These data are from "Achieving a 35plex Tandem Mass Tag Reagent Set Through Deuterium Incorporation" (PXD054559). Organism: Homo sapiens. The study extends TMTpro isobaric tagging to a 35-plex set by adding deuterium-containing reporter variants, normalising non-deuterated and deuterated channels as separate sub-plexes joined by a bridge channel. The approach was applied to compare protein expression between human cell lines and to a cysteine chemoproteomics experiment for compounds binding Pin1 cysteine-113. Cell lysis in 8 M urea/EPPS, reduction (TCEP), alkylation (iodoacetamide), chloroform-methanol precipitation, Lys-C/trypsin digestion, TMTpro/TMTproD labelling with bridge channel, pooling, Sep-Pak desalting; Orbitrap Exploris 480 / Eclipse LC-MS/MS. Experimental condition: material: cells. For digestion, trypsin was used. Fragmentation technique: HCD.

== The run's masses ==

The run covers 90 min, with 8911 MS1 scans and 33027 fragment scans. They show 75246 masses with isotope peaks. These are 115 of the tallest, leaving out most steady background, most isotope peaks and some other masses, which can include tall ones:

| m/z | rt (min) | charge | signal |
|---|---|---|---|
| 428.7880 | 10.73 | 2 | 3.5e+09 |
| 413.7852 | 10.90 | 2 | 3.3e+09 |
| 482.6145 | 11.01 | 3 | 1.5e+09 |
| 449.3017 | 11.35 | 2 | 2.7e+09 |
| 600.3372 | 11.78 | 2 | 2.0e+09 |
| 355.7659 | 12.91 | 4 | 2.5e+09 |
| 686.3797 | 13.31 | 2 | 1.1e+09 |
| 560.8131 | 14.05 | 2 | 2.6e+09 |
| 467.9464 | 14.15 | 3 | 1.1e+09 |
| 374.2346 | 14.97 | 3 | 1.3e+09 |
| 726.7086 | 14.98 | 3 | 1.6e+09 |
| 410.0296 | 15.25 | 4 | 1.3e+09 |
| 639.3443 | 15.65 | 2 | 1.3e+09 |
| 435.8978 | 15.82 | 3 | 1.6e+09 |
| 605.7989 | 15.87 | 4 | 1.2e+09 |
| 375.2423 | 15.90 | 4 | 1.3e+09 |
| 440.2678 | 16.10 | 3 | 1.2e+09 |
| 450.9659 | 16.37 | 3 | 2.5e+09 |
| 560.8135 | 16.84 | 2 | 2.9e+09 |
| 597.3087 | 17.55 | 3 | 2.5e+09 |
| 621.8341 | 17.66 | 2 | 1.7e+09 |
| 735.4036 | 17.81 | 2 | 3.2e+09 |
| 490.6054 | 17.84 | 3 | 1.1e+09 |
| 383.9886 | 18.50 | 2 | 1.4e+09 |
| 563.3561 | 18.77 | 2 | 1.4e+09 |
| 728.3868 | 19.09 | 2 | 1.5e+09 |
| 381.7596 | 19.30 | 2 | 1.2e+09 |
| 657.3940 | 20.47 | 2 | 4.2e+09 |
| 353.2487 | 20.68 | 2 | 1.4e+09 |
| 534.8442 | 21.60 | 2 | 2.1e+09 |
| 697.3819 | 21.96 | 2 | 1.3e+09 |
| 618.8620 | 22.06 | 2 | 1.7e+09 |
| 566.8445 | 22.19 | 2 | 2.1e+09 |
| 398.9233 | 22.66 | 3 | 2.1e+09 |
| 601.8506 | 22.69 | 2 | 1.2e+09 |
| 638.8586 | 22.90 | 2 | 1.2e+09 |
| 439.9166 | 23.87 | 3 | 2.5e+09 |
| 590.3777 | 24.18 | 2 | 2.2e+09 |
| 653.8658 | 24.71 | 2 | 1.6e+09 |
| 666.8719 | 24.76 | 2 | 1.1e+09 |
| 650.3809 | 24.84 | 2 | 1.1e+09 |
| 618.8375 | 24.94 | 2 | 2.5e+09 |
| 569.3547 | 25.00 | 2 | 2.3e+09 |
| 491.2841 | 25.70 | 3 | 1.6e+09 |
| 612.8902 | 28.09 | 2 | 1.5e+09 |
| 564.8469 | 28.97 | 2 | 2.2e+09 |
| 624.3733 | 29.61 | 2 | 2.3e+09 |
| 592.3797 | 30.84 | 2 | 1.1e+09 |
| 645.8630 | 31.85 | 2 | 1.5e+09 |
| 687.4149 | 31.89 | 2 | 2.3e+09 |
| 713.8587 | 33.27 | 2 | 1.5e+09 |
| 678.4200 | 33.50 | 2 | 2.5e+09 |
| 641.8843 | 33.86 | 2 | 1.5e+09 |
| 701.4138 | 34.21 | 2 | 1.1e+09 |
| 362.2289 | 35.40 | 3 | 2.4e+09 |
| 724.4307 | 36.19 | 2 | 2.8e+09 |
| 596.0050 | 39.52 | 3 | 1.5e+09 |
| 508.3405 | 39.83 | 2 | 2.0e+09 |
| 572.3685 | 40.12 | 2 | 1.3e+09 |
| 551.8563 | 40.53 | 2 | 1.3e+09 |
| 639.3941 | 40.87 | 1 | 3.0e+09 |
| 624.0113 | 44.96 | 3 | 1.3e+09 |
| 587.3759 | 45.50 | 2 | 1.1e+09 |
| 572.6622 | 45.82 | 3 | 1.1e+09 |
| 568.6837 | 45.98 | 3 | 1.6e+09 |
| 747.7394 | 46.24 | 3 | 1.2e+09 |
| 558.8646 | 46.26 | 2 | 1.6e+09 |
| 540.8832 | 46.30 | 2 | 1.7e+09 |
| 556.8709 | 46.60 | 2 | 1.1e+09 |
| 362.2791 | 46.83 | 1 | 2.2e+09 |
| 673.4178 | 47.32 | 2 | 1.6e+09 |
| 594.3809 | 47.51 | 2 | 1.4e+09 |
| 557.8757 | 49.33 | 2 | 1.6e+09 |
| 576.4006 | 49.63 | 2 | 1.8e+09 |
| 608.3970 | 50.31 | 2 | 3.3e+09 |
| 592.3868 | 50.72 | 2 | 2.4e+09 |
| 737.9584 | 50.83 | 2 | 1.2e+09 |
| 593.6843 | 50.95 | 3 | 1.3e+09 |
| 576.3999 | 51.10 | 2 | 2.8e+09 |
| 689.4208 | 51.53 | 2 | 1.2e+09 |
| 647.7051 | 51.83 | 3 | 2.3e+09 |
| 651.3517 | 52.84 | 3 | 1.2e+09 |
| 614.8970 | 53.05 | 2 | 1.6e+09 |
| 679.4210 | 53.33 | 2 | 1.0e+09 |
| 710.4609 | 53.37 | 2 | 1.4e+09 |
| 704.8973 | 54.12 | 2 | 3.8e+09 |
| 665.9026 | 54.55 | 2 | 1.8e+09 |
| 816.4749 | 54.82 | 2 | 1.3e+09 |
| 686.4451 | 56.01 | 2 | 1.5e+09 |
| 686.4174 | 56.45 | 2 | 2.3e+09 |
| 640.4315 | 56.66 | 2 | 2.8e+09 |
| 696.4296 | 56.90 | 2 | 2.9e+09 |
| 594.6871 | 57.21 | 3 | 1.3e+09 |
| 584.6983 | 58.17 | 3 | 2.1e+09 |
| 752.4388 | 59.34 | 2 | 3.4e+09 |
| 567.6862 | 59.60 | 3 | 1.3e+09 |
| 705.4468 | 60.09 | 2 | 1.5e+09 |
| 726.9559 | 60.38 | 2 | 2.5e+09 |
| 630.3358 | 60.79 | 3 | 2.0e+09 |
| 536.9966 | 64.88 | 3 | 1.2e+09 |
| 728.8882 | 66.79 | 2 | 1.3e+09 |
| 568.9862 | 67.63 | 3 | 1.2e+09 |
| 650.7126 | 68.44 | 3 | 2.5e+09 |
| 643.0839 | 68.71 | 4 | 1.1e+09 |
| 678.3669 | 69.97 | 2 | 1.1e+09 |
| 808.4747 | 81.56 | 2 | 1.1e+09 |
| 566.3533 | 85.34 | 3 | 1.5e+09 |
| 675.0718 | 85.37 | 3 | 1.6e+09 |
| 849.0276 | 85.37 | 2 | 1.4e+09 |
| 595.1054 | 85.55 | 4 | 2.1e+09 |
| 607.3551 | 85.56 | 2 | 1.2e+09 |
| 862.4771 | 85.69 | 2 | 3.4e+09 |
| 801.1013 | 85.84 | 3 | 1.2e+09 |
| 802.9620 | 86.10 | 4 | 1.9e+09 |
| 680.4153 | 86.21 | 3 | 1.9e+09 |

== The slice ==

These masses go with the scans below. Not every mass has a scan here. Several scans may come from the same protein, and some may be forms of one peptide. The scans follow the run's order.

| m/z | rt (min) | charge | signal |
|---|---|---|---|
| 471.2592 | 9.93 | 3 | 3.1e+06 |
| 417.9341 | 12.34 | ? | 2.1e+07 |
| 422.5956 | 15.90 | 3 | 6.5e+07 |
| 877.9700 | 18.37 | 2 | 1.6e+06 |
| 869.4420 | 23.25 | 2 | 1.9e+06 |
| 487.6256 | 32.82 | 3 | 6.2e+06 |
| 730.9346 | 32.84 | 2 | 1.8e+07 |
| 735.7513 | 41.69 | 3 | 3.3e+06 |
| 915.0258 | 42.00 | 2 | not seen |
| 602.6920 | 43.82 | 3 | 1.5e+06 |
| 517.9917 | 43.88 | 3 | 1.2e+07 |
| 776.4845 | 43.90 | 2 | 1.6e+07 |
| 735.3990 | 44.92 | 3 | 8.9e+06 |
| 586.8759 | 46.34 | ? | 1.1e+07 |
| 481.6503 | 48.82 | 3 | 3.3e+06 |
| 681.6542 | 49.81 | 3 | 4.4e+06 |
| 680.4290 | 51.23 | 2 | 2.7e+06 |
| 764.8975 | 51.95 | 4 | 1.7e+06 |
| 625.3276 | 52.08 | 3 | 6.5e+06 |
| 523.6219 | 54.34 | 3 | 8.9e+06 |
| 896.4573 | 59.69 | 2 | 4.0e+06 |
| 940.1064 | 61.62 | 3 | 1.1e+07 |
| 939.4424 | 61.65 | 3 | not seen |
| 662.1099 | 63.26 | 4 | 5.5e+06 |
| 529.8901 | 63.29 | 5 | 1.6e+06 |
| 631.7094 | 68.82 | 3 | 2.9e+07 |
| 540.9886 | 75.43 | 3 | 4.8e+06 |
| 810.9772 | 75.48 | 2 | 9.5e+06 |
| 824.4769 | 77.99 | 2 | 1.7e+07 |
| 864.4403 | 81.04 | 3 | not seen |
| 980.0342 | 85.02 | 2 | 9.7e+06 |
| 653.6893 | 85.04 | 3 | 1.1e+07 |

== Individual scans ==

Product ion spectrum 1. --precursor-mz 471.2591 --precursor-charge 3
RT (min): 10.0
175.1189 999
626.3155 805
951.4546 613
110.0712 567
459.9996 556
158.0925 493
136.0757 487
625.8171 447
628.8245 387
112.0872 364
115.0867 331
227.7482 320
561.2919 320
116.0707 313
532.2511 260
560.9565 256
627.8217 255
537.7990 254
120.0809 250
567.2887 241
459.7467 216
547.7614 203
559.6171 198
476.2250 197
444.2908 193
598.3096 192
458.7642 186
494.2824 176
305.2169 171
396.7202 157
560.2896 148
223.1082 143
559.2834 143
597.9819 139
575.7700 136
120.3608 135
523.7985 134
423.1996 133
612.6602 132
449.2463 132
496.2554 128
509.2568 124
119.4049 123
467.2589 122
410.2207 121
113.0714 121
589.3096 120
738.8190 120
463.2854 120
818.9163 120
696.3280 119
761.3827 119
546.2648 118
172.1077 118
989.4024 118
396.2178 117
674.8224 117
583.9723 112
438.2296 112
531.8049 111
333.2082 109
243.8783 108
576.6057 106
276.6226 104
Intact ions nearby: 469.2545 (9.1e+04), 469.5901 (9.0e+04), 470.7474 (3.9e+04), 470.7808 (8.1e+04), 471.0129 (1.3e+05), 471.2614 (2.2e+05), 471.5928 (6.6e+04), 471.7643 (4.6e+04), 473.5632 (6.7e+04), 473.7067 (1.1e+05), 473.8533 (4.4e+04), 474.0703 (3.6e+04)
Proposed peptide: (tmtpro)-RPGTEAASYR, probability 0.99
Protein: Centrosomal protein of 170 kDa protein B (CEP170B, Q9Y4F5)
Peak labels: 175.1189 -> y1; 496.2554 -> y4; 567.2887 -> y5; 696.3280 -> y6; 951.4546 -> y9; 476.2250 -> y9^2; 458.7642 -> b6^2; 494.2824 -> b7^2; 537.7990 -> b8^2; 158.0925 -> y1-17; 112.0872 -> R-17 immonium; 136.0757 -> Y immonium; 305.2169 -> tag ion

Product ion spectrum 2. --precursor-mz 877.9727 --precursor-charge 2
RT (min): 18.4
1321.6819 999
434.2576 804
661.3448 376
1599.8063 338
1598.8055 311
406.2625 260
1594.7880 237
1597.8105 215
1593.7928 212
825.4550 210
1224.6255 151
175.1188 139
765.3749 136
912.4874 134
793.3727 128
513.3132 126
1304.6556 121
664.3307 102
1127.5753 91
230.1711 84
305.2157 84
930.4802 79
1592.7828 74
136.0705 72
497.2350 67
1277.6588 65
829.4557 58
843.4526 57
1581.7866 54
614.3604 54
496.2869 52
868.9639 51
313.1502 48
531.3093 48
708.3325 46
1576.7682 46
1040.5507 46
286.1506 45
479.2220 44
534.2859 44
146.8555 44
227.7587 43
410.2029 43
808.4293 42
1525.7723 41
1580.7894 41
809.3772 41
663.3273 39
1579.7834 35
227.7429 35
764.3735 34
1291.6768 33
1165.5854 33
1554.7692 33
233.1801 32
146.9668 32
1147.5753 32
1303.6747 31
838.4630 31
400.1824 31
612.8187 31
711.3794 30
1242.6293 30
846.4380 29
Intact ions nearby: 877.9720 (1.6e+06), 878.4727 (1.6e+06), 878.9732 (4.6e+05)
Proposed peptide: (tmtpro)-EPPSQSPNTPLQR, probability 0.99
Protein: Cullin-7 (CUL7, Q14999)
Peak labels: 175.1188 -> y1; 513.3132 -> y4; 614.3604 -> y5; 825.4550 -> y7; 912.4874 -> y8; 1040.5507 -> y9; 1127.5753 -> y10; 1224.6255 -> y11; 612.8187 -> y11^2; 1321.6819 -> y12; 661.3448 -> y12^2; 434.2576 -> b1; 531.3093 -> b2; 843.4526 -> b5; 930.4802 -> b6; 1242.6293 -> b9; 286.1506 -> y2-17; 496.2869 -> y4-17; 711.3794 -> y6-17; 808.4293 -> y7-17; 1303.6747 -> y12-18; 1304.6556 -> y12-17; 406.2625 -> a1; 868.9639 -> precursor-18^2; 313.1502 -> int(PSQ); 400.1824 -> int(PSQS); 410.2029 -> int(PPSQ); 497.2350 -> int(PPSQS); 305.2157 -> tag ion

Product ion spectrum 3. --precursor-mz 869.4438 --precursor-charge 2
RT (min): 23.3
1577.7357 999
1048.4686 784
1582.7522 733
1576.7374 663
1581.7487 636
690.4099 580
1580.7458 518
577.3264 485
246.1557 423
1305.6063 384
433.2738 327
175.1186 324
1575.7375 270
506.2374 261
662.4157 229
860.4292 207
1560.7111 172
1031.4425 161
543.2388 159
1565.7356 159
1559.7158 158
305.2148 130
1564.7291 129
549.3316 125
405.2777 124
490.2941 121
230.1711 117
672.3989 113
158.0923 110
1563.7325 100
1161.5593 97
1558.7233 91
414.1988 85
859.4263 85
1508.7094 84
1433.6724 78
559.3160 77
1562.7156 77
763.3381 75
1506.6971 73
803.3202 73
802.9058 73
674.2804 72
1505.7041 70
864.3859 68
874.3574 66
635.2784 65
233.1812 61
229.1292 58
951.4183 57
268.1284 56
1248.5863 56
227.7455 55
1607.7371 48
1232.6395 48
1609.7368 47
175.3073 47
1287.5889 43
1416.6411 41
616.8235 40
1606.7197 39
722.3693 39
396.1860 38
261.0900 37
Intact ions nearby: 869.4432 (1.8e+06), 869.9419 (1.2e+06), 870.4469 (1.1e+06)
Proposed peptide: (tmtpro)-QGSIPSTQEMEAR, probability 0.99
Protein: Abscission/NoCut checkpoint regulator (ZFYVE19, Q96K21)
Peak labels: 175.1186 -> y1; 246.1557 -> y2; 506.2374 -> y4; 635.2784 -> y5; 763.3381 -> y6; 864.3859 -> y7; 951.4183 -> y8; 1048.4686 -> y9; 1161.5593 -> y10; 1248.5863 -> y11; 1305.6063 -> y12; 433.2738 -> b1; 490.2941 -> b2; 577.3264 -> b3; 690.4099 -> b4; 1232.6395 -> b9; 158.0923 -> y1-17; 229.1292 -> y2-17; 1031.4425 -> y9-17; 1287.5889 -> y12-18; 559.3160 -> b3-18; 672.3989 -> b4-18; 405.2777 -> a1; 549.3316 -> a3; 662.4157 -> a4; 860.4292 -> precursor-18^2; 261.0900 -> int(EM); 414.1988 -> int(PSTQ); 543.2388 -> int(PSTQE); 674.2804 -> int(PSTQEM); 305.2148 -> tag ion

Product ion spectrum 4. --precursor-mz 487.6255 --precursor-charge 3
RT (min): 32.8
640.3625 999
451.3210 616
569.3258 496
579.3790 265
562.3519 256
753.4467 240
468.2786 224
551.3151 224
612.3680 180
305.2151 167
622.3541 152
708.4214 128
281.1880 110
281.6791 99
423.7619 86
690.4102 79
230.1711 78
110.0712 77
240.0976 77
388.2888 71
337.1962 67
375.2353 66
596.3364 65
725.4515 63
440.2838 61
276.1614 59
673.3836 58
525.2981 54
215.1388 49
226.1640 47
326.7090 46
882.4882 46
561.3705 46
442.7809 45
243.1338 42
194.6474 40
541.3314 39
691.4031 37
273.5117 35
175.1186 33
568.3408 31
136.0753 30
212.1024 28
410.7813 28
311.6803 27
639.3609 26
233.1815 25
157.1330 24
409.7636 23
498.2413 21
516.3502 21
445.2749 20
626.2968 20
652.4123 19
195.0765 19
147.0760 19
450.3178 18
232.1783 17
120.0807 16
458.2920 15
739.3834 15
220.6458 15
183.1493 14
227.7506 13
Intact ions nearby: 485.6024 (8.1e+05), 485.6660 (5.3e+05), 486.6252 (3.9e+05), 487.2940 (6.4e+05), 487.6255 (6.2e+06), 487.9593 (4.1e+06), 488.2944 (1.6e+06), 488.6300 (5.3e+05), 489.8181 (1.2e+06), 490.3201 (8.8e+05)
Proposed peptide: (tmtpro)-YTALEQK(tmtpro), probability 0.99
Protein: Centromere protein F (CENPF, P49454)
Peak labels: 451.3210 -> y1; 226.1640 -> y1^2; 579.3790 -> y2; 708.4214 -> y3; 468.2786 -> b1; 569.3258 -> b2; 640.3625 -> b3; 753.4467 -> b4; 882.4882 -> b5; 561.3705 -> y2-18; 562.3519 -> y2-17; 281.6791 -> y2-17^2; 690.4102 -> y3-18; 551.3151 -> b2-18; 622.3541 -> b3-18; 440.2838 -> a1; 541.3314 -> a2; 612.3680 -> a3; 725.4515 -> a4; 215.1388 -> int(LE-28); 243.1338 -> int(LE); 136.0753 -> Y immonium; 305.2151 -> tag ion

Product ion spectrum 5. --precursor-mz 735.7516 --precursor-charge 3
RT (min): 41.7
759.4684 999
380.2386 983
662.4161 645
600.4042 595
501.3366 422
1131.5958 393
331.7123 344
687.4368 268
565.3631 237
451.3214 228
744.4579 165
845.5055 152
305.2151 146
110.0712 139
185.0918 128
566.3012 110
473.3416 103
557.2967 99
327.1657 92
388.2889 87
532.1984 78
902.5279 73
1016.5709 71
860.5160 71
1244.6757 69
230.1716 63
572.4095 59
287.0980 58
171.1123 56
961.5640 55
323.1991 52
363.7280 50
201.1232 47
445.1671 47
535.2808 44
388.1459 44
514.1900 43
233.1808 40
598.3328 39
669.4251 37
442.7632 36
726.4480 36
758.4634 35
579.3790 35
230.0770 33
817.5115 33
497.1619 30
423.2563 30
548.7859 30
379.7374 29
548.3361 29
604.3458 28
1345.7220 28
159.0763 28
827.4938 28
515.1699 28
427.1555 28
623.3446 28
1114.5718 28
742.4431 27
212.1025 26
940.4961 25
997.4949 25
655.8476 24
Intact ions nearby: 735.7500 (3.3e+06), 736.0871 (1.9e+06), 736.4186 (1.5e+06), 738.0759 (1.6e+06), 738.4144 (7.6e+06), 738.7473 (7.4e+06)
Proposed peptide: (tmtpro)-PVVSGTGNDITTPPNK(tmtpro), probability 0.99
Protein: Microtubule-associated protein 4 (MAP4, P27816)
Peak labels: 451.3214 -> y1; 565.3631 -> y2; 662.4161 -> y3; 331.7123 -> y3^2; 759.4684 -> y4; 380.2386 -> y4^2; 860.5160 -> y5; 961.5640 -> y6; 501.3366 -> b2; 600.4042 -> b3; 687.4368 -> b4; 744.4579 -> b5; 845.5055 -> b6; 902.5279 -> b7; 1016.5709 -> b8; 1131.5958 -> b9; 1244.6757 -> b10; 1345.7220 -> b11; 548.3361 -> y2-17; 323.1991 -> y3-17^2; 742.4431 -> y4-17; 669.4251 -> b4-18; 726.4480 -> b5-18; 827.4938 -> b6-18; 1114.5718 -> b9-17; 473.3416 -> a2; 572.4095 -> a3; 817.5115 -> a6; 159.0763 -> int(GT); 212.1025 -> int(PN); 230.0770 -> int(ND); 287.0980 -> int(GND); 388.1459 -> int(TGND); 305.2151 -> tag ion

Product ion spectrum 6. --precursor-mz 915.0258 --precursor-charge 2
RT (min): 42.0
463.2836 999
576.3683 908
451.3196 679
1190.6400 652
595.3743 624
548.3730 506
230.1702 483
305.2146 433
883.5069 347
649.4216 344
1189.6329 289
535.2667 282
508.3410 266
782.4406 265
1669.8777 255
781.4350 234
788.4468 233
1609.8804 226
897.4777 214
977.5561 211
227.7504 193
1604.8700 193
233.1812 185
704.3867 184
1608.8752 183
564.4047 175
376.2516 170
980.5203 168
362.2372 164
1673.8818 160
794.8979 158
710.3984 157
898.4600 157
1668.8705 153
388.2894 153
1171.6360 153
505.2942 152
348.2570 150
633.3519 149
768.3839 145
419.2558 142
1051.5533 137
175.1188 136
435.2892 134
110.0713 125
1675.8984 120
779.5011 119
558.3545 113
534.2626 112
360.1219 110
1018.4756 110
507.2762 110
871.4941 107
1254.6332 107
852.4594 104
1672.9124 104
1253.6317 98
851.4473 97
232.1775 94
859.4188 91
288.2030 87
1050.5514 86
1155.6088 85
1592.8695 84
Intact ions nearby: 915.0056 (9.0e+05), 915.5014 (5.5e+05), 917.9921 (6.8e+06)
Proposed peptide: (tmtpro)-AEQAFQASQIK(tmtpro), probability 0.90
Protein: Centromere protein F (CENPF, P49454)
Peak labels: 451.3196 -> y1; 564.4047 -> y2; 779.5011 -> y4; 376.2516 -> b1; 505.2942 -> b2; 633.3519 -> b3; 704.3867 -> b4; 1050.5514 -> b7; 348.2570 -> a1; 305.2146 -> tag ion

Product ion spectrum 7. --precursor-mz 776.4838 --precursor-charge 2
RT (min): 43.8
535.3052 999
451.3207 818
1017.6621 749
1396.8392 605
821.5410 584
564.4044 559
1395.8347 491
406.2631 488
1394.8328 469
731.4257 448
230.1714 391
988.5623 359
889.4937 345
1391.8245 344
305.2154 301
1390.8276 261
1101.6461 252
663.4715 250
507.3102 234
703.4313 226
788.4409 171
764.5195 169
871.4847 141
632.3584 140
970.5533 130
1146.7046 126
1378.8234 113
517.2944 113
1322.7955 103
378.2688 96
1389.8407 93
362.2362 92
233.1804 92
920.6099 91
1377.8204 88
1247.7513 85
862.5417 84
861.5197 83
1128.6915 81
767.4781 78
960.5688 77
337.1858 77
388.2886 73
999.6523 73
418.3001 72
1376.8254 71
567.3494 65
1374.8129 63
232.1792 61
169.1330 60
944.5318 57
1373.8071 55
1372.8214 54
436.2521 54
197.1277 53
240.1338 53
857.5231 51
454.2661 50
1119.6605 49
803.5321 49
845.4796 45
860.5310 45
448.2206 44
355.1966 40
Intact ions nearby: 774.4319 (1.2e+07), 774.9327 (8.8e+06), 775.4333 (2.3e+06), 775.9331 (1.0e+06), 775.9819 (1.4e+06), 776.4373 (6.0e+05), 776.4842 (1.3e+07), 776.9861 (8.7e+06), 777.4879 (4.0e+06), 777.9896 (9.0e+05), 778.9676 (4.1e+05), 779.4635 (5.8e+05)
Proposed peptide: (tmtpro)-TEPVGTVLK(tmtpro), probability 0.99
Protein: Prostaglandin reductase 3 (PTGR3, Q8N4Q0)
Peak labels: 451.3207 -> y1; 564.4044 -> y2; 663.4715 -> y3; 764.5195 -> y4; 821.5410 -> y5; 920.6099 -> y6; 1017.6621 -> y7; 1146.7046 -> y8; 406.2631 -> b1; 535.3052 -> b2; 632.3584 -> b3; 731.4257 -> b4; 788.4409 -> b5; 889.4937 -> b6; 988.5623 -> b7; 1101.6461 -> b8; 803.5321 -> y5-18; 999.6523 -> y7-18; 1128.6915 -> y8-18; 517.2944 -> b2-18; 871.4847 -> b6-18; 970.5533 -> b7-18; 378.2688 -> a1; 507.3102 -> a2; 703.4313 -> a4; 960.5688 -> a7; 767.4781 -> precursor-18^2; 169.1330 -> int(PV-28); 197.1277 -> int(PV); 355.1966 -> int(PVGT); 454.2661 -> int(PVGTV); 567.3494 -> int(PVGTVL); 305.2154 -> tag ion

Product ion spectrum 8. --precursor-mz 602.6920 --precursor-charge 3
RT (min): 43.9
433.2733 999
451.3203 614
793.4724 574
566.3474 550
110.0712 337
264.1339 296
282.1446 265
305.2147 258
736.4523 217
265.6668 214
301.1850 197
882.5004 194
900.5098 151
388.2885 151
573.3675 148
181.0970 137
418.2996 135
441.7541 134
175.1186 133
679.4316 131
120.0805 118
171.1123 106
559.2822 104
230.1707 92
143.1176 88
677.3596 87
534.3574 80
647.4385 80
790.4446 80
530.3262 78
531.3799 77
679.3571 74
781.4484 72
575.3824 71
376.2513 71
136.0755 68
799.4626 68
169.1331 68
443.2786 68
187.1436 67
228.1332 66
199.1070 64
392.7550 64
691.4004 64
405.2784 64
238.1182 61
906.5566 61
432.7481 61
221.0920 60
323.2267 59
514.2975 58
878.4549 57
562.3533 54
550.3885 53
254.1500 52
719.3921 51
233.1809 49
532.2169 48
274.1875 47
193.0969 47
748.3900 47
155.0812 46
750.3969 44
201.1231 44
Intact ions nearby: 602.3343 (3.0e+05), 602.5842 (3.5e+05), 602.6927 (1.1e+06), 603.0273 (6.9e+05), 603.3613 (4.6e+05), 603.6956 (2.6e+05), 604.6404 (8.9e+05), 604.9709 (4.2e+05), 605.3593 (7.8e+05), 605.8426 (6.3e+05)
Proposed peptide: (tmtpro)-QPAPTTIGGLN(deam)K(tmtpro), probability 0.99
Protein: Microtubule-associated protein 4 (MAP4, P27816)
Peak labels: 451.3203 -> y1; 566.3474 -> y2; 679.4316 -> y3; 736.4523 -> y4; 793.4724 -> y5; 906.5566 -> y6; 433.2733 -> b1; 530.3262 -> b2; 799.4626 -> b5; 900.5098 -> b6; 781.4484 -> b5-18; 882.5004 -> b6-18; 405.2784 -> a1; 573.3675 -> a3; 143.1176 -> int(IG-28); 171.1123 -> int(IG); 181.0970 -> int(PT-18); 199.1070 -> int(PT); 228.1332 -> int(IGG); 305.2147 -> tag ion

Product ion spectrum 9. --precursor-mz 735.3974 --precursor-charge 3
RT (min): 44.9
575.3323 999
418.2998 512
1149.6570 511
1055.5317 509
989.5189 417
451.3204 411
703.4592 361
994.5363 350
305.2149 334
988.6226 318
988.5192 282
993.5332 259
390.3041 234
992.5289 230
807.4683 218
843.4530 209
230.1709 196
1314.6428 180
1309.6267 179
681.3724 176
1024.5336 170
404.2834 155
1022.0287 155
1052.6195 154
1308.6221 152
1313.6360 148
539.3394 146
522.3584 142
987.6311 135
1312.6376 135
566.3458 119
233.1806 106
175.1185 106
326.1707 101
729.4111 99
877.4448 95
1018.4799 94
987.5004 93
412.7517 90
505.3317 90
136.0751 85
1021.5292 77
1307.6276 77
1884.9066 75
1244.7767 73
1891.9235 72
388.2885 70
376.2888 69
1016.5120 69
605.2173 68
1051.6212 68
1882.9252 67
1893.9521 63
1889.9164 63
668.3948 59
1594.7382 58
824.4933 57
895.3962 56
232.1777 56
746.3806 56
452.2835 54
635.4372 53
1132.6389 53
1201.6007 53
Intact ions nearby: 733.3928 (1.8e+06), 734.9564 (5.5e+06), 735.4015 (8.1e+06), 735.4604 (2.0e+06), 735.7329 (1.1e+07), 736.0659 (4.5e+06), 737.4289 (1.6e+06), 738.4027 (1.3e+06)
Proposed peptide: (tmtpro)-VTYRPLDPDNYDK(tmtpro), probability 0.99
Protein: 6-phosphofructo-2-kinase/fructose-2,6-bisphosphatase 2 (PFKFB2, O60825)
Peak labels: 451.3204 -> y1; 566.3458 -> y2; 729.4111 -> y3; 843.4530 -> y4; 1055.5317 -> y6; 404.2834 -> b1; 505.3317 -> b2; 668.3948 -> b3; 824.4933 -> b4; 412.7517 -> b4^2; 1149.6570 -> b7; 575.3323 -> b7^2; 681.3724 -> b9^2; 877.4448 -> b12^2; 807.4683 -> b4-17; 1132.6389 -> b7-17; 376.2888 -> a1; 326.1707 -> int(PLD); 605.2173 -> int(PDNYD); 136.0751 -> Y immonium; 305.2149 -> tag ion

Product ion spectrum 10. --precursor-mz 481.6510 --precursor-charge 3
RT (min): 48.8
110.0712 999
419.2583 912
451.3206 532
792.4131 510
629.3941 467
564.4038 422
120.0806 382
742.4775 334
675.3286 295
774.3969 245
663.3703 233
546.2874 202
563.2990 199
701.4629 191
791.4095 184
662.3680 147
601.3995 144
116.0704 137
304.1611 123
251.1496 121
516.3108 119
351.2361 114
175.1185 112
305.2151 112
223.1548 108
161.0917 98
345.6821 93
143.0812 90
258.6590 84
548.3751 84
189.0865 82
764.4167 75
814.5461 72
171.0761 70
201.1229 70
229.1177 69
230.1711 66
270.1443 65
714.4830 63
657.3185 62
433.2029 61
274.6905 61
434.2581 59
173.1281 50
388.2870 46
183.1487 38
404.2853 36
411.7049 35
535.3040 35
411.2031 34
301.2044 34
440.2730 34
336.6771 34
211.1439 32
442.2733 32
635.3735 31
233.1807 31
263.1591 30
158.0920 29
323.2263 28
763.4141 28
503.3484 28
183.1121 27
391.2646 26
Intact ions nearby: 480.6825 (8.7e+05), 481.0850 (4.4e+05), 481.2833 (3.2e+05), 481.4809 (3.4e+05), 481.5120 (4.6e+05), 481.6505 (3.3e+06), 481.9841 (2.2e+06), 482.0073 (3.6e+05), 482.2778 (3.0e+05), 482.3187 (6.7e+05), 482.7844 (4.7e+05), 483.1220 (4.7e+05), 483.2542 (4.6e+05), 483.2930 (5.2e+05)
Proposed peptide: (tmtpro)-NPLLHLK(tmtpro), probability 0.99
Protein: DNA repair protein REV1 (REV1, Q9UBZ9)
Peak labels: 451.3206 -> y1; 564.4038 -> y2; 701.4629 -> y3; 351.2361 -> y3^2; 814.5461 -> y4; 419.2583 -> b1; 516.3108 -> b2; 629.3941 -> b3; 742.4775 -> b4; 440.2730 -> b5^2; 391.2646 -> a1; 601.3995 -> a3; 714.4830 -> a4; 183.1487 -> int(PL-28); 211.1439 -> int(PL); 223.1548 -> int(LH-28); 251.1496 -> int(LH); 110.0712 -> H immonium; 305.2151 -> tag ion

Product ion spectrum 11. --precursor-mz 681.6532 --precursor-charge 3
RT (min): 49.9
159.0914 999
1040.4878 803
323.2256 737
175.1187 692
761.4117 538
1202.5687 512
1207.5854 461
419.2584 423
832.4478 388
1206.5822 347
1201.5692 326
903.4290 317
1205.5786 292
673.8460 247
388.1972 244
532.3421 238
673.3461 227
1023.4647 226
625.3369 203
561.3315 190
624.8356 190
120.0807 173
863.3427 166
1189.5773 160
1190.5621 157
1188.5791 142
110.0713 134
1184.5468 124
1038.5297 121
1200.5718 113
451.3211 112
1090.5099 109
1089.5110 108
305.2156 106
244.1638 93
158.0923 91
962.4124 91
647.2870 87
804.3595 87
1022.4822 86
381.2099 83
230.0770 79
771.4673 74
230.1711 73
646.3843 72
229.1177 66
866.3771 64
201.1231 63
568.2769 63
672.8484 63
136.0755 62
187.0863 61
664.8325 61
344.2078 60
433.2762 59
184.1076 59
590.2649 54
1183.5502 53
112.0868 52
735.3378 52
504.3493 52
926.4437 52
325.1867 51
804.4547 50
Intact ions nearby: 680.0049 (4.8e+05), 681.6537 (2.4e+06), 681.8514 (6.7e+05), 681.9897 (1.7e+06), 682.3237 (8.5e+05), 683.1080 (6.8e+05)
Proposed peptide: unknown

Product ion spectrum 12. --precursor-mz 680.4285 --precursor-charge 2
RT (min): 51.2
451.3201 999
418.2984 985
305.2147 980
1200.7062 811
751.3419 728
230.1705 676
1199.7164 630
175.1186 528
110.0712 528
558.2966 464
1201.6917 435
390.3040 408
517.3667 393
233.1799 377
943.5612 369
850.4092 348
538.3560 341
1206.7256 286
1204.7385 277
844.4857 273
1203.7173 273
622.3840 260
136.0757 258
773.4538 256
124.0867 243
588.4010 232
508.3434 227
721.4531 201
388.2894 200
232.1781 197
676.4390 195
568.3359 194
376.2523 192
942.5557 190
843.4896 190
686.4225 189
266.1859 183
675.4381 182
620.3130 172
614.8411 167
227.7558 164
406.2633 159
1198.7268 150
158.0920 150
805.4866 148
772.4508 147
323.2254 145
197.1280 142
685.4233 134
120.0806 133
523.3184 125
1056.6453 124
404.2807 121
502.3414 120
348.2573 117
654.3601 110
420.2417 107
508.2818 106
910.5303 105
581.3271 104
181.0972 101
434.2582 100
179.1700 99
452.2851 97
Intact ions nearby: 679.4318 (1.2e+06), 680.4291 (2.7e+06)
Proposed peptide: (tmtpro)-IVASFSK(tmtpro), probability 0.98
Protein: F-box only protein 21 (FBXO21, O94952)
Peak labels: 451.3201 -> y1; 538.3560 -> y2; 685.4233 -> y3; 772.4508 -> y4; 843.4896 -> y5; 942.5557 -> y6; 418.2984 -> b1; 517.3667 -> b2; 588.4010 -> b3; 675.4381 -> b4; 390.3040 -> a1; 120.0806 -> F immonium; 305.2147 -> tag ion

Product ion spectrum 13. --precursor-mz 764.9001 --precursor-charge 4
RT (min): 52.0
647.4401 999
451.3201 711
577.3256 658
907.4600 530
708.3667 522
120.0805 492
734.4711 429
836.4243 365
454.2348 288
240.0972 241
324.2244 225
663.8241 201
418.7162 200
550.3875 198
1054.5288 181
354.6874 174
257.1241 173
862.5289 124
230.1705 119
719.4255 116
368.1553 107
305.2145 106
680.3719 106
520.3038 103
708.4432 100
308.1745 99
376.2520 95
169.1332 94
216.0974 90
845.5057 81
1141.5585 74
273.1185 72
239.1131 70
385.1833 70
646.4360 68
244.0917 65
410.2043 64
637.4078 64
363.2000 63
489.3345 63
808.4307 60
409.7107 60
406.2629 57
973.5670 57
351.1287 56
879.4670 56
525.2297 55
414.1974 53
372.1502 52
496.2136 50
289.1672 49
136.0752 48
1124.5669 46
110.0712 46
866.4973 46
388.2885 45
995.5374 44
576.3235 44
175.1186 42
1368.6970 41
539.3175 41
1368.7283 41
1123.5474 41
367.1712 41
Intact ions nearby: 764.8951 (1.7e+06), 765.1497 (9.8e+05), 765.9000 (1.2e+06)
Proposed peptide: (tmtpro)-TNGMQAFSQGLNEQQQQQSPVK(tmtpro), probability 0.99
Protein: Uncharacterized protein C8orf88 (C8orf88, P0DMB2)
Peak labels: 451.3201 -> y1; 550.3875 -> y2; 647.4401 -> y3; 324.2244 -> y3^2; 734.4711 -> y4; 862.5289 -> y5; 406.2629 -> b1; 520.3038 -> b2; 577.3256 -> b3; 708.3667 -> b4; 836.4243 -> b5; 907.4600 -> b6; 1054.5288 -> b7; 1141.5585 -> b8; 845.5057 -> y5-17; 973.5670 -> y6-17; 1123.5474 -> b8-18; 680.3719 -> a4; 808.4307 -> a5; 879.4670 -> a6; 216.0974 -> int(SQ); 244.0917 -> int(NE); 257.1241 -> int(QQ); 273.1185 -> int(SQG); 372.1502 -> int(NEQ); 385.1833 -> int(QQQ); 414.1974 -> int(GLNE); 120.0805 -> F immonium; 305.2145 -> tag ion

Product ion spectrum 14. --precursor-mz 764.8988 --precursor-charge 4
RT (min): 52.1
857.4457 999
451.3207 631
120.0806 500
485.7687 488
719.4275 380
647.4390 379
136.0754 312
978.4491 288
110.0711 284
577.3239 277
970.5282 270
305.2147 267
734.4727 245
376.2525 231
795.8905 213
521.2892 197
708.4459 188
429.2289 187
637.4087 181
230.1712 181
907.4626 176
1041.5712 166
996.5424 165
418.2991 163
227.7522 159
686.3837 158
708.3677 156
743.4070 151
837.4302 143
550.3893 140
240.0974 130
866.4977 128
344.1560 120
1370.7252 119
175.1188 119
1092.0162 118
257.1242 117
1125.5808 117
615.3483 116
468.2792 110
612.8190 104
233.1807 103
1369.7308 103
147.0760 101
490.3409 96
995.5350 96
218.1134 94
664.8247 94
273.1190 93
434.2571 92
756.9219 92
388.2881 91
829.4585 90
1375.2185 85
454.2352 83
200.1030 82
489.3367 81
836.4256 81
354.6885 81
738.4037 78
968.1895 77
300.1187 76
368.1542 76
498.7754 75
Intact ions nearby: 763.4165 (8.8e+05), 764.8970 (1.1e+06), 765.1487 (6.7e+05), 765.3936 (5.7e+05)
The same precursor as scan 13 and at about the same time. The peaks in common include that scan's b3, b4, b5, b6, y1, y2, y3 and y4.
Proposed peptide: (tmtpro)-TNGMQAFSQGLNEQQQQQSPVK(tmtpro), probability 0.90
Protein: Uncharacterized protein C8orf88 (C8orf88, P0DMB2)
Peak labels: 451.3207 -> y1; 550.3893 -> y2; 647.4390 -> y3; 734.4727 -> y4; 577.3239 -> b3; 708.3677 -> b4; 836.4256 -> b5; 907.4626 -> b6; 615.3483 -> y8-17^2; 743.4070 -> y10-18^2; 273.1190 -> int(SQG); 344.1560 -> int(QQS); 120.0806 -> F immonium; 305.2147 -> tag ion

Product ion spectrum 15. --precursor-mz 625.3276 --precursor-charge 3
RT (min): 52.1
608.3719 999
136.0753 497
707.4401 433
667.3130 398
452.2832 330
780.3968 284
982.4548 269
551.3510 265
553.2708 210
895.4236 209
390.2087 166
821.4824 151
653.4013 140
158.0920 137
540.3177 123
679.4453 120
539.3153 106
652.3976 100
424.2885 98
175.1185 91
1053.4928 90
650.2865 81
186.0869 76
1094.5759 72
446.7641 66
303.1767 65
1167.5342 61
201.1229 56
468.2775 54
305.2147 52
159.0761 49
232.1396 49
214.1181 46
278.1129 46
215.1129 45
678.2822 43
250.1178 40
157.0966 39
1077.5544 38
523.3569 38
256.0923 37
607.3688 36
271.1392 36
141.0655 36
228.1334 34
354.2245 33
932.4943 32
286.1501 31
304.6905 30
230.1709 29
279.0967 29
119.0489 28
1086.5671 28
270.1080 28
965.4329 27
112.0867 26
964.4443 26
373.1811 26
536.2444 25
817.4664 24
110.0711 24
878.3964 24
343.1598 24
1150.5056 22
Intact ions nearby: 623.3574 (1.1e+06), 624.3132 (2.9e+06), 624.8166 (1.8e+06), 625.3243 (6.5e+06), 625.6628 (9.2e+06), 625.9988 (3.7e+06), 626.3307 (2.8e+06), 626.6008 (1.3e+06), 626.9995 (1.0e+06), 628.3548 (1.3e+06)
Proposed peptide: (tmtpro)-FVGVNASDINYSAGR, probability 0.99
Protein: Prostaglandin reductase 3 (PTGR3, Q8N4Q0)
Peak labels: 175.1185 -> y1; 232.1396 -> y2; 303.1767 -> y3; 390.2087 -> y4; 553.2708 -> y5; 667.3130 -> y6; 780.3968 -> y7; 895.4236 -> y8; 982.4548 -> y9; 1053.4928 -> y10; 1167.5342 -> y11; 452.2832 -> b1; 551.3510 -> b2; 608.3719 -> b3; 707.4401 -> b4; 821.4824 -> b5; 1094.5759 -> b8; 158.0920 -> y1-17; 215.1129 -> y2-17; 286.1501 -> y3-17; 373.1811 -> y4-17; 536.2444 -> y5-17; 650.2865 -> y6-17; 878.3964 -> y8-17; 964.4443 -> y9-18; 965.4329 -> y9-17; 1150.5056 -> y11-17; 1077.5544 -> b8-17; 424.2885 -> a1; 523.3569 -> a2; 679.4453 -> a4; 141.0655 -> int(AS-18); 157.0966 -> int(VG); 159.0761 -> int(AS); 186.0869 -> int(NA); 214.1181 -> int(VN); 228.1334 -> int(IN); 250.1178 -> int(NY-28); 271.1392 -> int(GVN); 278.1129 -> int(NY); 343.1598 -> int(DIN); 112.0867 -> R-17 immonium; 136.0753 -> Y immonium; 305.2147 -> tag ion

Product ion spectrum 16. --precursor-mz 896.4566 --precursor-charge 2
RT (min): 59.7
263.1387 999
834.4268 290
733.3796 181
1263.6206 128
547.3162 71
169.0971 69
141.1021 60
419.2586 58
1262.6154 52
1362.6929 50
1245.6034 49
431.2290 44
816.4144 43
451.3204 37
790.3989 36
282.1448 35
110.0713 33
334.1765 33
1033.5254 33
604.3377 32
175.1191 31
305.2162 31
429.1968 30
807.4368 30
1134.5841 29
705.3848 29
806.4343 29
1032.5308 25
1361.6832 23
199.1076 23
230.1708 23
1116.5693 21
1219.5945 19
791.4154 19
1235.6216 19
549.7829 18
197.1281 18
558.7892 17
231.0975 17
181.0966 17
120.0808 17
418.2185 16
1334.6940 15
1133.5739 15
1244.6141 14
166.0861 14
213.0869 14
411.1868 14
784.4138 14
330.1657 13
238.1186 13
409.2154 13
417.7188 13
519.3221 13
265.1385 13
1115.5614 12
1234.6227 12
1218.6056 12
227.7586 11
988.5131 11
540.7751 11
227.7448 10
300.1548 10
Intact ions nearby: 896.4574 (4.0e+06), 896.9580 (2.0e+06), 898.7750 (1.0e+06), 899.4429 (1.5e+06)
Proposed peptide: (tmtpro)-NQGETPTTEVPAPF, probability 0.99
Protein: Cell division cycle protein 23 homolog (CDC23, Q9UJX2)
Peak labels: 166.0861 -> y1; 263.1387 -> y2; 334.1765 -> y3; 431.2290 -> y4; 1245.6034 -> y12; 419.2586 -> b1; 547.3162 -> b2; 604.3377 -> b3; 733.3796 -> b4; 834.4268 -> b5; 1032.5308 -> b7; 1133.5739 -> b8; 1262.6154 -> b9; 1361.6832 -> b10; 816.4144 -> b5-18; 1115.5614 -> b8-18; 1244.6141 -> b9-18; 519.3221 -> a2; 705.3848 -> a4; 806.4343 -> a5; 1234.6227 -> a9; 141.1021 -> int(PA-28); 169.0971 -> int(PA); 181.0966 -> int(TP-18); 197.1281 -> int(VP); 199.1076 -> int(TP); 213.0869 -> int(ET-18); 231.0975 -> int(ET); 282.1448 -> int(TPT-18); 300.1548 -> int(TPT); 330.1657 -> int(TEV); 429.1968 -> int(ETPT); 120.0808 -> F immonium; 305.2162 -> tag ion; 807.4368 -> a5 isotope

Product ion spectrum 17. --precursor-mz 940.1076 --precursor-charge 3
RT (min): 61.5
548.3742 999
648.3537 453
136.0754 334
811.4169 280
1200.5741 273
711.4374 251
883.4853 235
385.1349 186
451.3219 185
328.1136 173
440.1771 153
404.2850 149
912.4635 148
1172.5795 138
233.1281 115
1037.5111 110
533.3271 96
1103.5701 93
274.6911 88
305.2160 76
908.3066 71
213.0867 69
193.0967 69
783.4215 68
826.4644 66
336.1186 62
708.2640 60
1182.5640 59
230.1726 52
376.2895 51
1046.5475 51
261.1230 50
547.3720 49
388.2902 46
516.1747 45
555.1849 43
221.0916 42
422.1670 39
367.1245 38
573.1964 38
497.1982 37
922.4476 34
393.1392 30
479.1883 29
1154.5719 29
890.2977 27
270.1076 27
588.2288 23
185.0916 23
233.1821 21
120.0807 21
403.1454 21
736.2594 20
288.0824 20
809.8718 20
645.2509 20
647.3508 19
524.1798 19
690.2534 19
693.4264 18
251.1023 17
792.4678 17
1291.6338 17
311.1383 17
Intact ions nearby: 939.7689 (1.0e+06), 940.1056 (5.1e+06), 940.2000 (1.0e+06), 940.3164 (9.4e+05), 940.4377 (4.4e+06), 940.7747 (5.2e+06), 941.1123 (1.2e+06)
Proposed peptide: (tmtpro)-VEDYEPYPDDGMGYGDYPK(tmtpro), probability 0.99
Protein: NADH dehydrogenase [ubiquinone] 1 beta subcomplex subunit 8, mitochondrial (NDUFB8, O95169)
Peak labels: 451.3219 -> y1; 548.3742 -> y2; 274.6911 -> y2^2; 711.4374 -> y3; 826.4644 -> y4; 883.4853 -> y5; 1046.5475 -> y6; 1103.5701 -> y7; 1291.6338 -> y9; 809.8718 -> y12^2; 404.2850 -> b1; 533.3271 -> b2; 648.3537 -> b3; 811.4169 -> b4; 1037.5111 -> b6; 1200.5741 -> b7; 693.4264 -> y3-18; 922.4476 -> b5-18; 1182.5640 -> b7-18; 376.2895 -> a1; 783.4215 -> a4; 1172.5795 -> a7; 185.0916 -> int(PD-28); 193.0967 -> int(GY-28); 213.0867 -> int(PD); 221.0916 -> int(GY); 233.1281 -> int(PY-28); 261.1230 -> int(PY); 288.0824 -> int(DDG); 328.1136 -> int(PDD); 336.1186 -> int(YGD); 385.1349 -> int(PDDG); 393.1392 -> int(GYGD); 516.1747 -> int(PDDGM); 573.1964 -> int(PDDGMG); 588.2288 -> int(PYPDD); 645.2509 -> int(PYPDDG); 136.0754 -> Y immonium; 305.2160 -> tag ion

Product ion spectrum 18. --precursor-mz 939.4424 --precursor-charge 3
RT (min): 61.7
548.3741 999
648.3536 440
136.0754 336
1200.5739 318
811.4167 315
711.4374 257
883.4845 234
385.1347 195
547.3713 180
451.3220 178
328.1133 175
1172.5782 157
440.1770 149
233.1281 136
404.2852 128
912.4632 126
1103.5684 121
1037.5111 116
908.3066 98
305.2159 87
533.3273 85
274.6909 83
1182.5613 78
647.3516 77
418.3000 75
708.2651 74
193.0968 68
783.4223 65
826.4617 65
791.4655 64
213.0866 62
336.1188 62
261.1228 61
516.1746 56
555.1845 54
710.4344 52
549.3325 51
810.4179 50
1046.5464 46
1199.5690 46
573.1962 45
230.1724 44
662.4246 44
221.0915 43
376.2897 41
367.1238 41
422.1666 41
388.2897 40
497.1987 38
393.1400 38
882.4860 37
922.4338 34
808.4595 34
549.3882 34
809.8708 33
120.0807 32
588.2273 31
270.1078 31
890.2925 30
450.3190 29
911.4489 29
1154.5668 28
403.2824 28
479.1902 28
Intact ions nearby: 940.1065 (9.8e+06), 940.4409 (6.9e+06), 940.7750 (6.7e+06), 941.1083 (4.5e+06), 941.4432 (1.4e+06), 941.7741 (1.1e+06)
Proposed peptide: no peptide assigned

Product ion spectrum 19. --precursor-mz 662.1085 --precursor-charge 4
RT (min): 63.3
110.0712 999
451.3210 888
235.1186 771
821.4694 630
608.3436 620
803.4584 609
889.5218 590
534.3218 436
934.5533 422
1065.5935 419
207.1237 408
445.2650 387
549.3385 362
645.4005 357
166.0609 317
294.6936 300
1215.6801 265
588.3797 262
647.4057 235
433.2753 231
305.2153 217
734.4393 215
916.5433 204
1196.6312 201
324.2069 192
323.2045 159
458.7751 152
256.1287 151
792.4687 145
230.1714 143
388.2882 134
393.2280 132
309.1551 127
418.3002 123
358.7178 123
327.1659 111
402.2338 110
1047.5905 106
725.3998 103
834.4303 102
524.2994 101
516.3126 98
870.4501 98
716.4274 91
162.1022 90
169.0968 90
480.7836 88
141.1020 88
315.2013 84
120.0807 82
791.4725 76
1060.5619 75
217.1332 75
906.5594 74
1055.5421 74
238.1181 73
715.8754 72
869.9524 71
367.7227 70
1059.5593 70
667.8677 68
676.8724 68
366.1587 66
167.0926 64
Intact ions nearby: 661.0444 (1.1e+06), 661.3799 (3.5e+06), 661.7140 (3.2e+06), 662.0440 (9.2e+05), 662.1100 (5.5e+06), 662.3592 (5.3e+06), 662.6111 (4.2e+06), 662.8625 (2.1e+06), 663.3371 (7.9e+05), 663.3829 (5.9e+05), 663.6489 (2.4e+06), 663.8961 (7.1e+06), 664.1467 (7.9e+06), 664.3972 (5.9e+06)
Proposed peptide: (tmtpro)-QTLSSIMMPHPASAPFGHK(tmtpro), probability 0.99
Protein: Mediator of RNA polymerase II transcription subunit 17 (MED17, Q9NVC6)
Peak labels: 451.3210 -> y1; 588.3797 -> y2; 294.6936 -> y2^2; 645.4005 -> y3; 323.2045 -> y3^2; 792.4687 -> y4; 889.5218 -> y5; 445.2650 -> y5^2; 480.7836 -> y6^2; 1047.5905 -> y7; 524.2994 -> y7^2; 1215.6801 -> y9; 608.3436 -> y9^2; 676.8724 -> y10^2; 725.3998 -> y11^2; 433.2753 -> b1; 534.3218 -> b2; 647.4057 -> b3; 734.4393 -> b4; 821.4694 -> b5; 934.5533 -> b6; 1065.5935 -> b7; 1196.6312 -> b8; 715.8754 -> b10^2; 667.8677 -> y10-18^2; 516.3126 -> b2-18; 716.4274 -> b4-18; 803.4584 -> b5-18; 916.5433 -> b6-18; 834.4303 -> b13-18^2; 869.9524 -> b14-18^2; 870.4501 -> b14-17^2; 906.5594 -> a6; 141.1020 -> int(PA-28); 169.0968 -> int(PA); 207.1237 -> int(PH-28); 235.1186 -> int(PH); 238.1181 -> int(PAS-18); 256.1287 -> int(PAS); 327.1659 -> int(PASA); 366.1587 -> int(MPH); 110.0712 -> H immonium; 120.0807 -> F immonium; 305.2153 -> tag ion

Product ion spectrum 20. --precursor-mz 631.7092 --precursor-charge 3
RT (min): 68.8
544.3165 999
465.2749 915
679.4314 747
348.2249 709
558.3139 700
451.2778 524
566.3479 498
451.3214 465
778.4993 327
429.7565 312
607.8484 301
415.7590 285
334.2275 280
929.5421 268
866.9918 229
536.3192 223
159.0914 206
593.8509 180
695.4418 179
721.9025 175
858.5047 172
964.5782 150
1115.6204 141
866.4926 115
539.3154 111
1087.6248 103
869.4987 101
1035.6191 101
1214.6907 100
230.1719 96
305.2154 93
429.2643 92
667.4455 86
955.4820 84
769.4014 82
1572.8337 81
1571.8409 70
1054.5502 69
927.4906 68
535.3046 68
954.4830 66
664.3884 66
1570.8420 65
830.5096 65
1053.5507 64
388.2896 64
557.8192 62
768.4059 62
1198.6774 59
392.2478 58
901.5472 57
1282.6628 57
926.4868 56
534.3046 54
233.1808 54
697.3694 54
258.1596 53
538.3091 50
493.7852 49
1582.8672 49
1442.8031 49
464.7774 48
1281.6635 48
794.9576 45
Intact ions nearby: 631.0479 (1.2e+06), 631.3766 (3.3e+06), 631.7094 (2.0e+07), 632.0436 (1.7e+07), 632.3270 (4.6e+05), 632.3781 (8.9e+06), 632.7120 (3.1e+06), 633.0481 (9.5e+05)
Proposed peptide: (tmtpro)-K(tmtpro)C(cam)MSVLN(deam)K(tmtpro), probability 0.95
Protein: Nucleolar protein 8 (NOL8, Q76FK4)
Peak labels: 451.3214 -> y1; 566.3479 -> y2; 679.4314 -> y3; 778.4993 -> y4; 1115.6204 -> b4; 558.3139 -> b4^2; 1214.6907 -> b5; 607.8484 -> b5^2; 664.3884 -> b6^2; 1442.8031 -> b7; 721.9025 -> b7^2; 1087.6248 -> a4; 305.2154 -> tag ion

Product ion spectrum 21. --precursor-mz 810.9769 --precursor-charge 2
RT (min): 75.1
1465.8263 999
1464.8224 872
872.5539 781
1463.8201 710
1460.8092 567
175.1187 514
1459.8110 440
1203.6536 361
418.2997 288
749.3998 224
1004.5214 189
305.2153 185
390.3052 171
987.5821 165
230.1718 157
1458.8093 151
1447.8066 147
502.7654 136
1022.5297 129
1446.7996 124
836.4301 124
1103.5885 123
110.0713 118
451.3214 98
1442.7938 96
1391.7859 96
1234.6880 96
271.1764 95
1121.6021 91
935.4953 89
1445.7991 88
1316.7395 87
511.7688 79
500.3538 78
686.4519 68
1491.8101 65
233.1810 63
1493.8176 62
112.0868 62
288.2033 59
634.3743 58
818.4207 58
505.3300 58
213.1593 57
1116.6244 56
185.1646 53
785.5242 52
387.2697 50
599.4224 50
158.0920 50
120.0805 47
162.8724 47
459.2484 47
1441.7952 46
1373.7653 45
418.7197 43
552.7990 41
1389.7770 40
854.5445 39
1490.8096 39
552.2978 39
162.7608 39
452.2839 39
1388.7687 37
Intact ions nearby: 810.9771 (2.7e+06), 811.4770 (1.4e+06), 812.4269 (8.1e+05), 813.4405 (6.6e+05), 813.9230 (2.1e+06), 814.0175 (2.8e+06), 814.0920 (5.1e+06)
Proposed peptide: (tmtpro)-LSEDSVSVLVLR, probability 0.99
Protein: Kinetochore-associated protein 1 (KNTC1, P50748)
Peak labels: 175.1187 -> y1; 288.2033 -> y2; 387.2697 -> y3; 500.3538 -> y4; 599.4224 -> y5; 686.4519 -> y6; 785.5242 -> y7; 872.5539 -> y8; 987.5821 -> y9; 1116.6244 -> y10; 1203.6536 -> y11; 418.2997 -> b1; 505.3300 -> b2; 634.3743 -> b3; 749.3998 -> b4; 836.4301 -> b5; 935.4953 -> b6; 1022.5297 -> b7; 1121.6021 -> b8; 1234.6880 -> b9; 158.0920 -> y1-17; 271.1764 -> y2-17; 854.5445 -> y8-18; 818.4207 -> b5-18; 1004.5214 -> b7-18; 1103.5885 -> b8-18; 390.3052 -> a1; 185.1646 -> int(VL-28); 213.1593 -> int(VL); 112.0868 -> R-17 immonium; 305.2153 -> tag ion

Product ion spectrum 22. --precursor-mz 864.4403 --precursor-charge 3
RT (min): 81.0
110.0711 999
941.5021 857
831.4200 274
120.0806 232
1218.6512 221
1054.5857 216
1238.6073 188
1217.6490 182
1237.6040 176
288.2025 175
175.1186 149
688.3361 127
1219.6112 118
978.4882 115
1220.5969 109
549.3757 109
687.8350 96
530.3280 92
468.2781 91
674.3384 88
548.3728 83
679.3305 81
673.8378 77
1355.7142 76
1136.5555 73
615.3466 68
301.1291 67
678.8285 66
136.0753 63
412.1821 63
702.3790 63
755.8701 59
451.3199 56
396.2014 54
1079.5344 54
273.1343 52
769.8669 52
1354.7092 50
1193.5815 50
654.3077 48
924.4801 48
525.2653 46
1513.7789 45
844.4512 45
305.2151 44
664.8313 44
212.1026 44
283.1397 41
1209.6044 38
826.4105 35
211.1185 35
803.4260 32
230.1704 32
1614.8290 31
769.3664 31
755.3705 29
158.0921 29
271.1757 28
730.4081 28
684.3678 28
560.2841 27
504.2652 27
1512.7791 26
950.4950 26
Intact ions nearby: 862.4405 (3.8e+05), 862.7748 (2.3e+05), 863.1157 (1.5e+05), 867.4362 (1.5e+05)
Proposed peptide: (tmtpro)-YFSEFTGTHYIPNAELEIR, probability 0.99
Protein: F-box only protein 21 (FBXO21, O94952)
Peak labels: 175.1186 -> y1; 288.2025 -> y2; 530.3280 -> y4; 730.4081 -> y6; 844.4512 -> y7; 941.5021 -> y8; 1054.5857 -> y9; 1217.6490 -> y10; 1354.7092 -> y11; 1512.7791 -> y13; 468.2781 -> b1; 615.3466 -> b2; 702.3790 -> b3; 831.4200 -> b4; 978.4882 -> b5; 1079.5344 -> b6; 1136.5555 -> b7; 1237.6040 -> b8; 687.8350 -> b9^2; 769.3664 -> b10^2; 158.0921 -> y1-17; 271.1757 -> y2-17; 924.4801 -> y8-17; 684.3678 -> b3-18; 678.8285 -> b9-18^2; 803.4260 -> a4; 950.4950 -> a5; 1209.6044 -> a8; 212.1026 -> int(PN); 273.1343 -> int(HY-28); 283.1397 -> int(PNA); 301.1291 -> int(HY); 412.1821 -> int(PNAE); 525.2653 -> int(PNAEL); 654.3077 -> int(PNAELE); 110.0711 -> H immonium; 120.0806 -> F immonium; 136.0753 -> Y immonium; 305.2151 -> tag ion; 679.3305 -> b9-18^2 isotope; 688.3361 -> b9^2 isotope; 769.8669 -> b10^2 isotope; 1218.6512 -> y10 isotope; 1238.6073 -> b8 isotope; 1355.7142 -> y11 isotope; 1513.7789 -> y13 isotope

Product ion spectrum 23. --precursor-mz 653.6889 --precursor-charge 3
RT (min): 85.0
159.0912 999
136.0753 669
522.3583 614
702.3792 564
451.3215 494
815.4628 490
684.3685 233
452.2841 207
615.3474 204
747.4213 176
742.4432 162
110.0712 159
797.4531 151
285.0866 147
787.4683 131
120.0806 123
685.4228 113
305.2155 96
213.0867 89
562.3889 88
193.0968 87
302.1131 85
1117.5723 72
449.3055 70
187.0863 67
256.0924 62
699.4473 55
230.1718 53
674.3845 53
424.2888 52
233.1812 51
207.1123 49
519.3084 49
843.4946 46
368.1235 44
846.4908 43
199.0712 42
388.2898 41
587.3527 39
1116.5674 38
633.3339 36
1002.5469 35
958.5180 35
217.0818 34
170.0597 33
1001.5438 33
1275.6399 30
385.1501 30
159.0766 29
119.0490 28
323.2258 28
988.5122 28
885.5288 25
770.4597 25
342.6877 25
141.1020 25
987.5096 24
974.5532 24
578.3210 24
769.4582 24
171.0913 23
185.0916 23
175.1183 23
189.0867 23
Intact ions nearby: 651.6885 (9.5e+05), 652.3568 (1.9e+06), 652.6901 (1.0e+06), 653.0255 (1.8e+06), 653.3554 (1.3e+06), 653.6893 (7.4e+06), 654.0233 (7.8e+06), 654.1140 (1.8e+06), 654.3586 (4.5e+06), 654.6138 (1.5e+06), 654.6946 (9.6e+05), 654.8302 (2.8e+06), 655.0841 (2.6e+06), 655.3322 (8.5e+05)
Proposed peptide: (tmtpro)-FYSLWDTGYAK(tmtpro), probability 0.99
Protein: Dolichyl-diphosphooligosaccharide--protein glycosyltransferase subunit STT3B (STT3B, Q8TCJ2)
Peak labels: 451.3215 -> y1; 522.3583 -> y2; 685.4228 -> y3; 742.4432 -> y4; 843.4946 -> y5; 958.5180 -> y6; 452.2841 -> b1; 615.3474 -> b2; 702.3792 -> b3; 815.4628 -> b4; 1001.5438 -> b5; 1116.5674 -> b6; 684.3685 -> b3-18; 797.4531 -> b4-18; 424.2888 -> a1; 587.3527 -> a2; 674.3845 -> a3; 787.4683 -> a4; 159.0766 -> int(TG); 189.0867 -> int(DT-28); 199.0712 -> int(DT-18); 217.0818 -> int(DT); 302.1131 -> int(WD); 120.0806 -> F immonium; 136.0753 -> Y immonium; 159.0912 -> W immonium; 305.2155 -> tag ion; 1002.5469 -> b5 isotope

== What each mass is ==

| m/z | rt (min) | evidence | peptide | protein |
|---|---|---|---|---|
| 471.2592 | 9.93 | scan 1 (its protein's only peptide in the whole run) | (tmtpro)-RPGTEAASYR | CEP170B (rests on one peptide) |
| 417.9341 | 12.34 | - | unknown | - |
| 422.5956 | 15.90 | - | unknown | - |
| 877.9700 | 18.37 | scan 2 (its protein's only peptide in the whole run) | (tmtpro)-EPPSQSPNTPLQR | CUL7 (rests on one peptide) |
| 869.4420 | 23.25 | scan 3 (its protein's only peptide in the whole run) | (tmtpro)-QGSIPSTQEMEAR | ZFYVE19 (rests on one peptide) |
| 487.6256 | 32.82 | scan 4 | (tmtpro)-YTALEQK(tmtpro) | CENPF |
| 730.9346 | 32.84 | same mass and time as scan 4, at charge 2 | (tmtpro)-YTALEQK(tmtpro) | CENPF |
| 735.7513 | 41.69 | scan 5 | (tmtpro)-PVVSGTGNDITTPPNK(tmtpro) | MAP4 |
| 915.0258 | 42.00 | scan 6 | (tmtpro)-AEQAFQASQIK(tmtpro) | CENPF |
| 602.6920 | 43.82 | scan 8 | (tmtpro)-QPAPTTIGGLN(deam)K(tmtpro) | MAP4 |
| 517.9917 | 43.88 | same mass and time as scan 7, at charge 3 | (tmtpro)-TEPVGTVLK(tmtpro) | PTGR3 |
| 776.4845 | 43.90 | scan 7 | (tmtpro)-TEPVGTVLK(tmtpro) | PTGR3 |
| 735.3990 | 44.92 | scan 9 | (tmtpro)-VTYRPLDPDNYDK(tmtpro) | PFKFB2 |
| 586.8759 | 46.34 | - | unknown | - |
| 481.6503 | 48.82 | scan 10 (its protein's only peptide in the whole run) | (tmtpro)-NPLLHLK(tmtpro) | REV1 (rests on one peptide) |
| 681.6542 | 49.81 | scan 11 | unknown | - |
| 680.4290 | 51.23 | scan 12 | (tmtpro)-IVASFSK(tmtpro) | FBXO21 |
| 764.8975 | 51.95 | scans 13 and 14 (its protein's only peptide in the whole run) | (tmtpro)-TNGMQAFSQGLNEQQQQQSPVK(tmtpro) | C8orf88 (rests on one peptide) |
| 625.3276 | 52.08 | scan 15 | (tmtpro)-FVGVNASDINYSAGR | PTGR3 |
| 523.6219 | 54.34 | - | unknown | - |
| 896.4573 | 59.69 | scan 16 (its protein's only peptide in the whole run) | (tmtpro)-NQGETPTTEVPAPF | CDC23 (rests on one peptide) |
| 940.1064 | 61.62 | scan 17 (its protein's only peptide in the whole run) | (tmtpro)-VEDYEPYPDDGMGYGDYPK(tmtpro) | NDUFB8 (rests on one peptide) |
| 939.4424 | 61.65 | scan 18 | unknown | - |
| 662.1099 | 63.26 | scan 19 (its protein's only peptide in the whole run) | (tmtpro)-QTLSSIMMPHPASAPFGHK(tmtpro) | MED17 (rests on one peptide) |
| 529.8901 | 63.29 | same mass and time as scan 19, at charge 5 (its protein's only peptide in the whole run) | (tmtpro)-QTLSSIMMPHPASAPFGHK(tmtpro) | MED17 (rests on one peptide) |
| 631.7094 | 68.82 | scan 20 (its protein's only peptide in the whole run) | (tmtpro)-K(tmtpro)C(cam)MSVLN(deam)K(tmtpro) | NOL8 (rests on one peptide) |
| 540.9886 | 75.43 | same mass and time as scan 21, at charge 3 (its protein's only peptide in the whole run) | (tmtpro)-LSEDSVSVLVLR | KNTC1 (rests on one peptide) |
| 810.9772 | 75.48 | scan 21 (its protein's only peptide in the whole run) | (tmtpro)-LSEDSVSVLVLR | KNTC1 (rests on one peptide) |
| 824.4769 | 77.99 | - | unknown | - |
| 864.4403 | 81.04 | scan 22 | (tmtpro)-YFSEFTGTHYIPNAELEIR | FBXO21 |
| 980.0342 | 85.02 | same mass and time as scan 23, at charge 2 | (tmtpro)-FYSLWDTGYAK(tmtpro) | STT3B |
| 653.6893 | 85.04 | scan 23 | (tmtpro)-FYSLWDTGYAK(tmtpro) | STT3B |

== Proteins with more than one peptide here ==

- Scans 4 and 6: 2 peptides of Centromere protein F (CENPF, P49454). These scans cover residues 357-363 and 463-473 of its 3114 residues.
- Scans 5 and 8: 2 peptides of Microtubule-associated protein 4 (MAP4, P27816). These scans cover residues 676-691 and 727-738 of its 1152 residues.
- Scans 7 and 15: 2 peptides of Prostaglandin reductase 3 (PTGR3, Q8N4Q0). These scans cover residues 71-85 and 226-234 of its 377 residues.
- Scans 12 and 22: 2 peptides of F-box only protein 21 (FBXO21, O94952). These scans cover residues 113-119 and 585-603 of its 628 residues.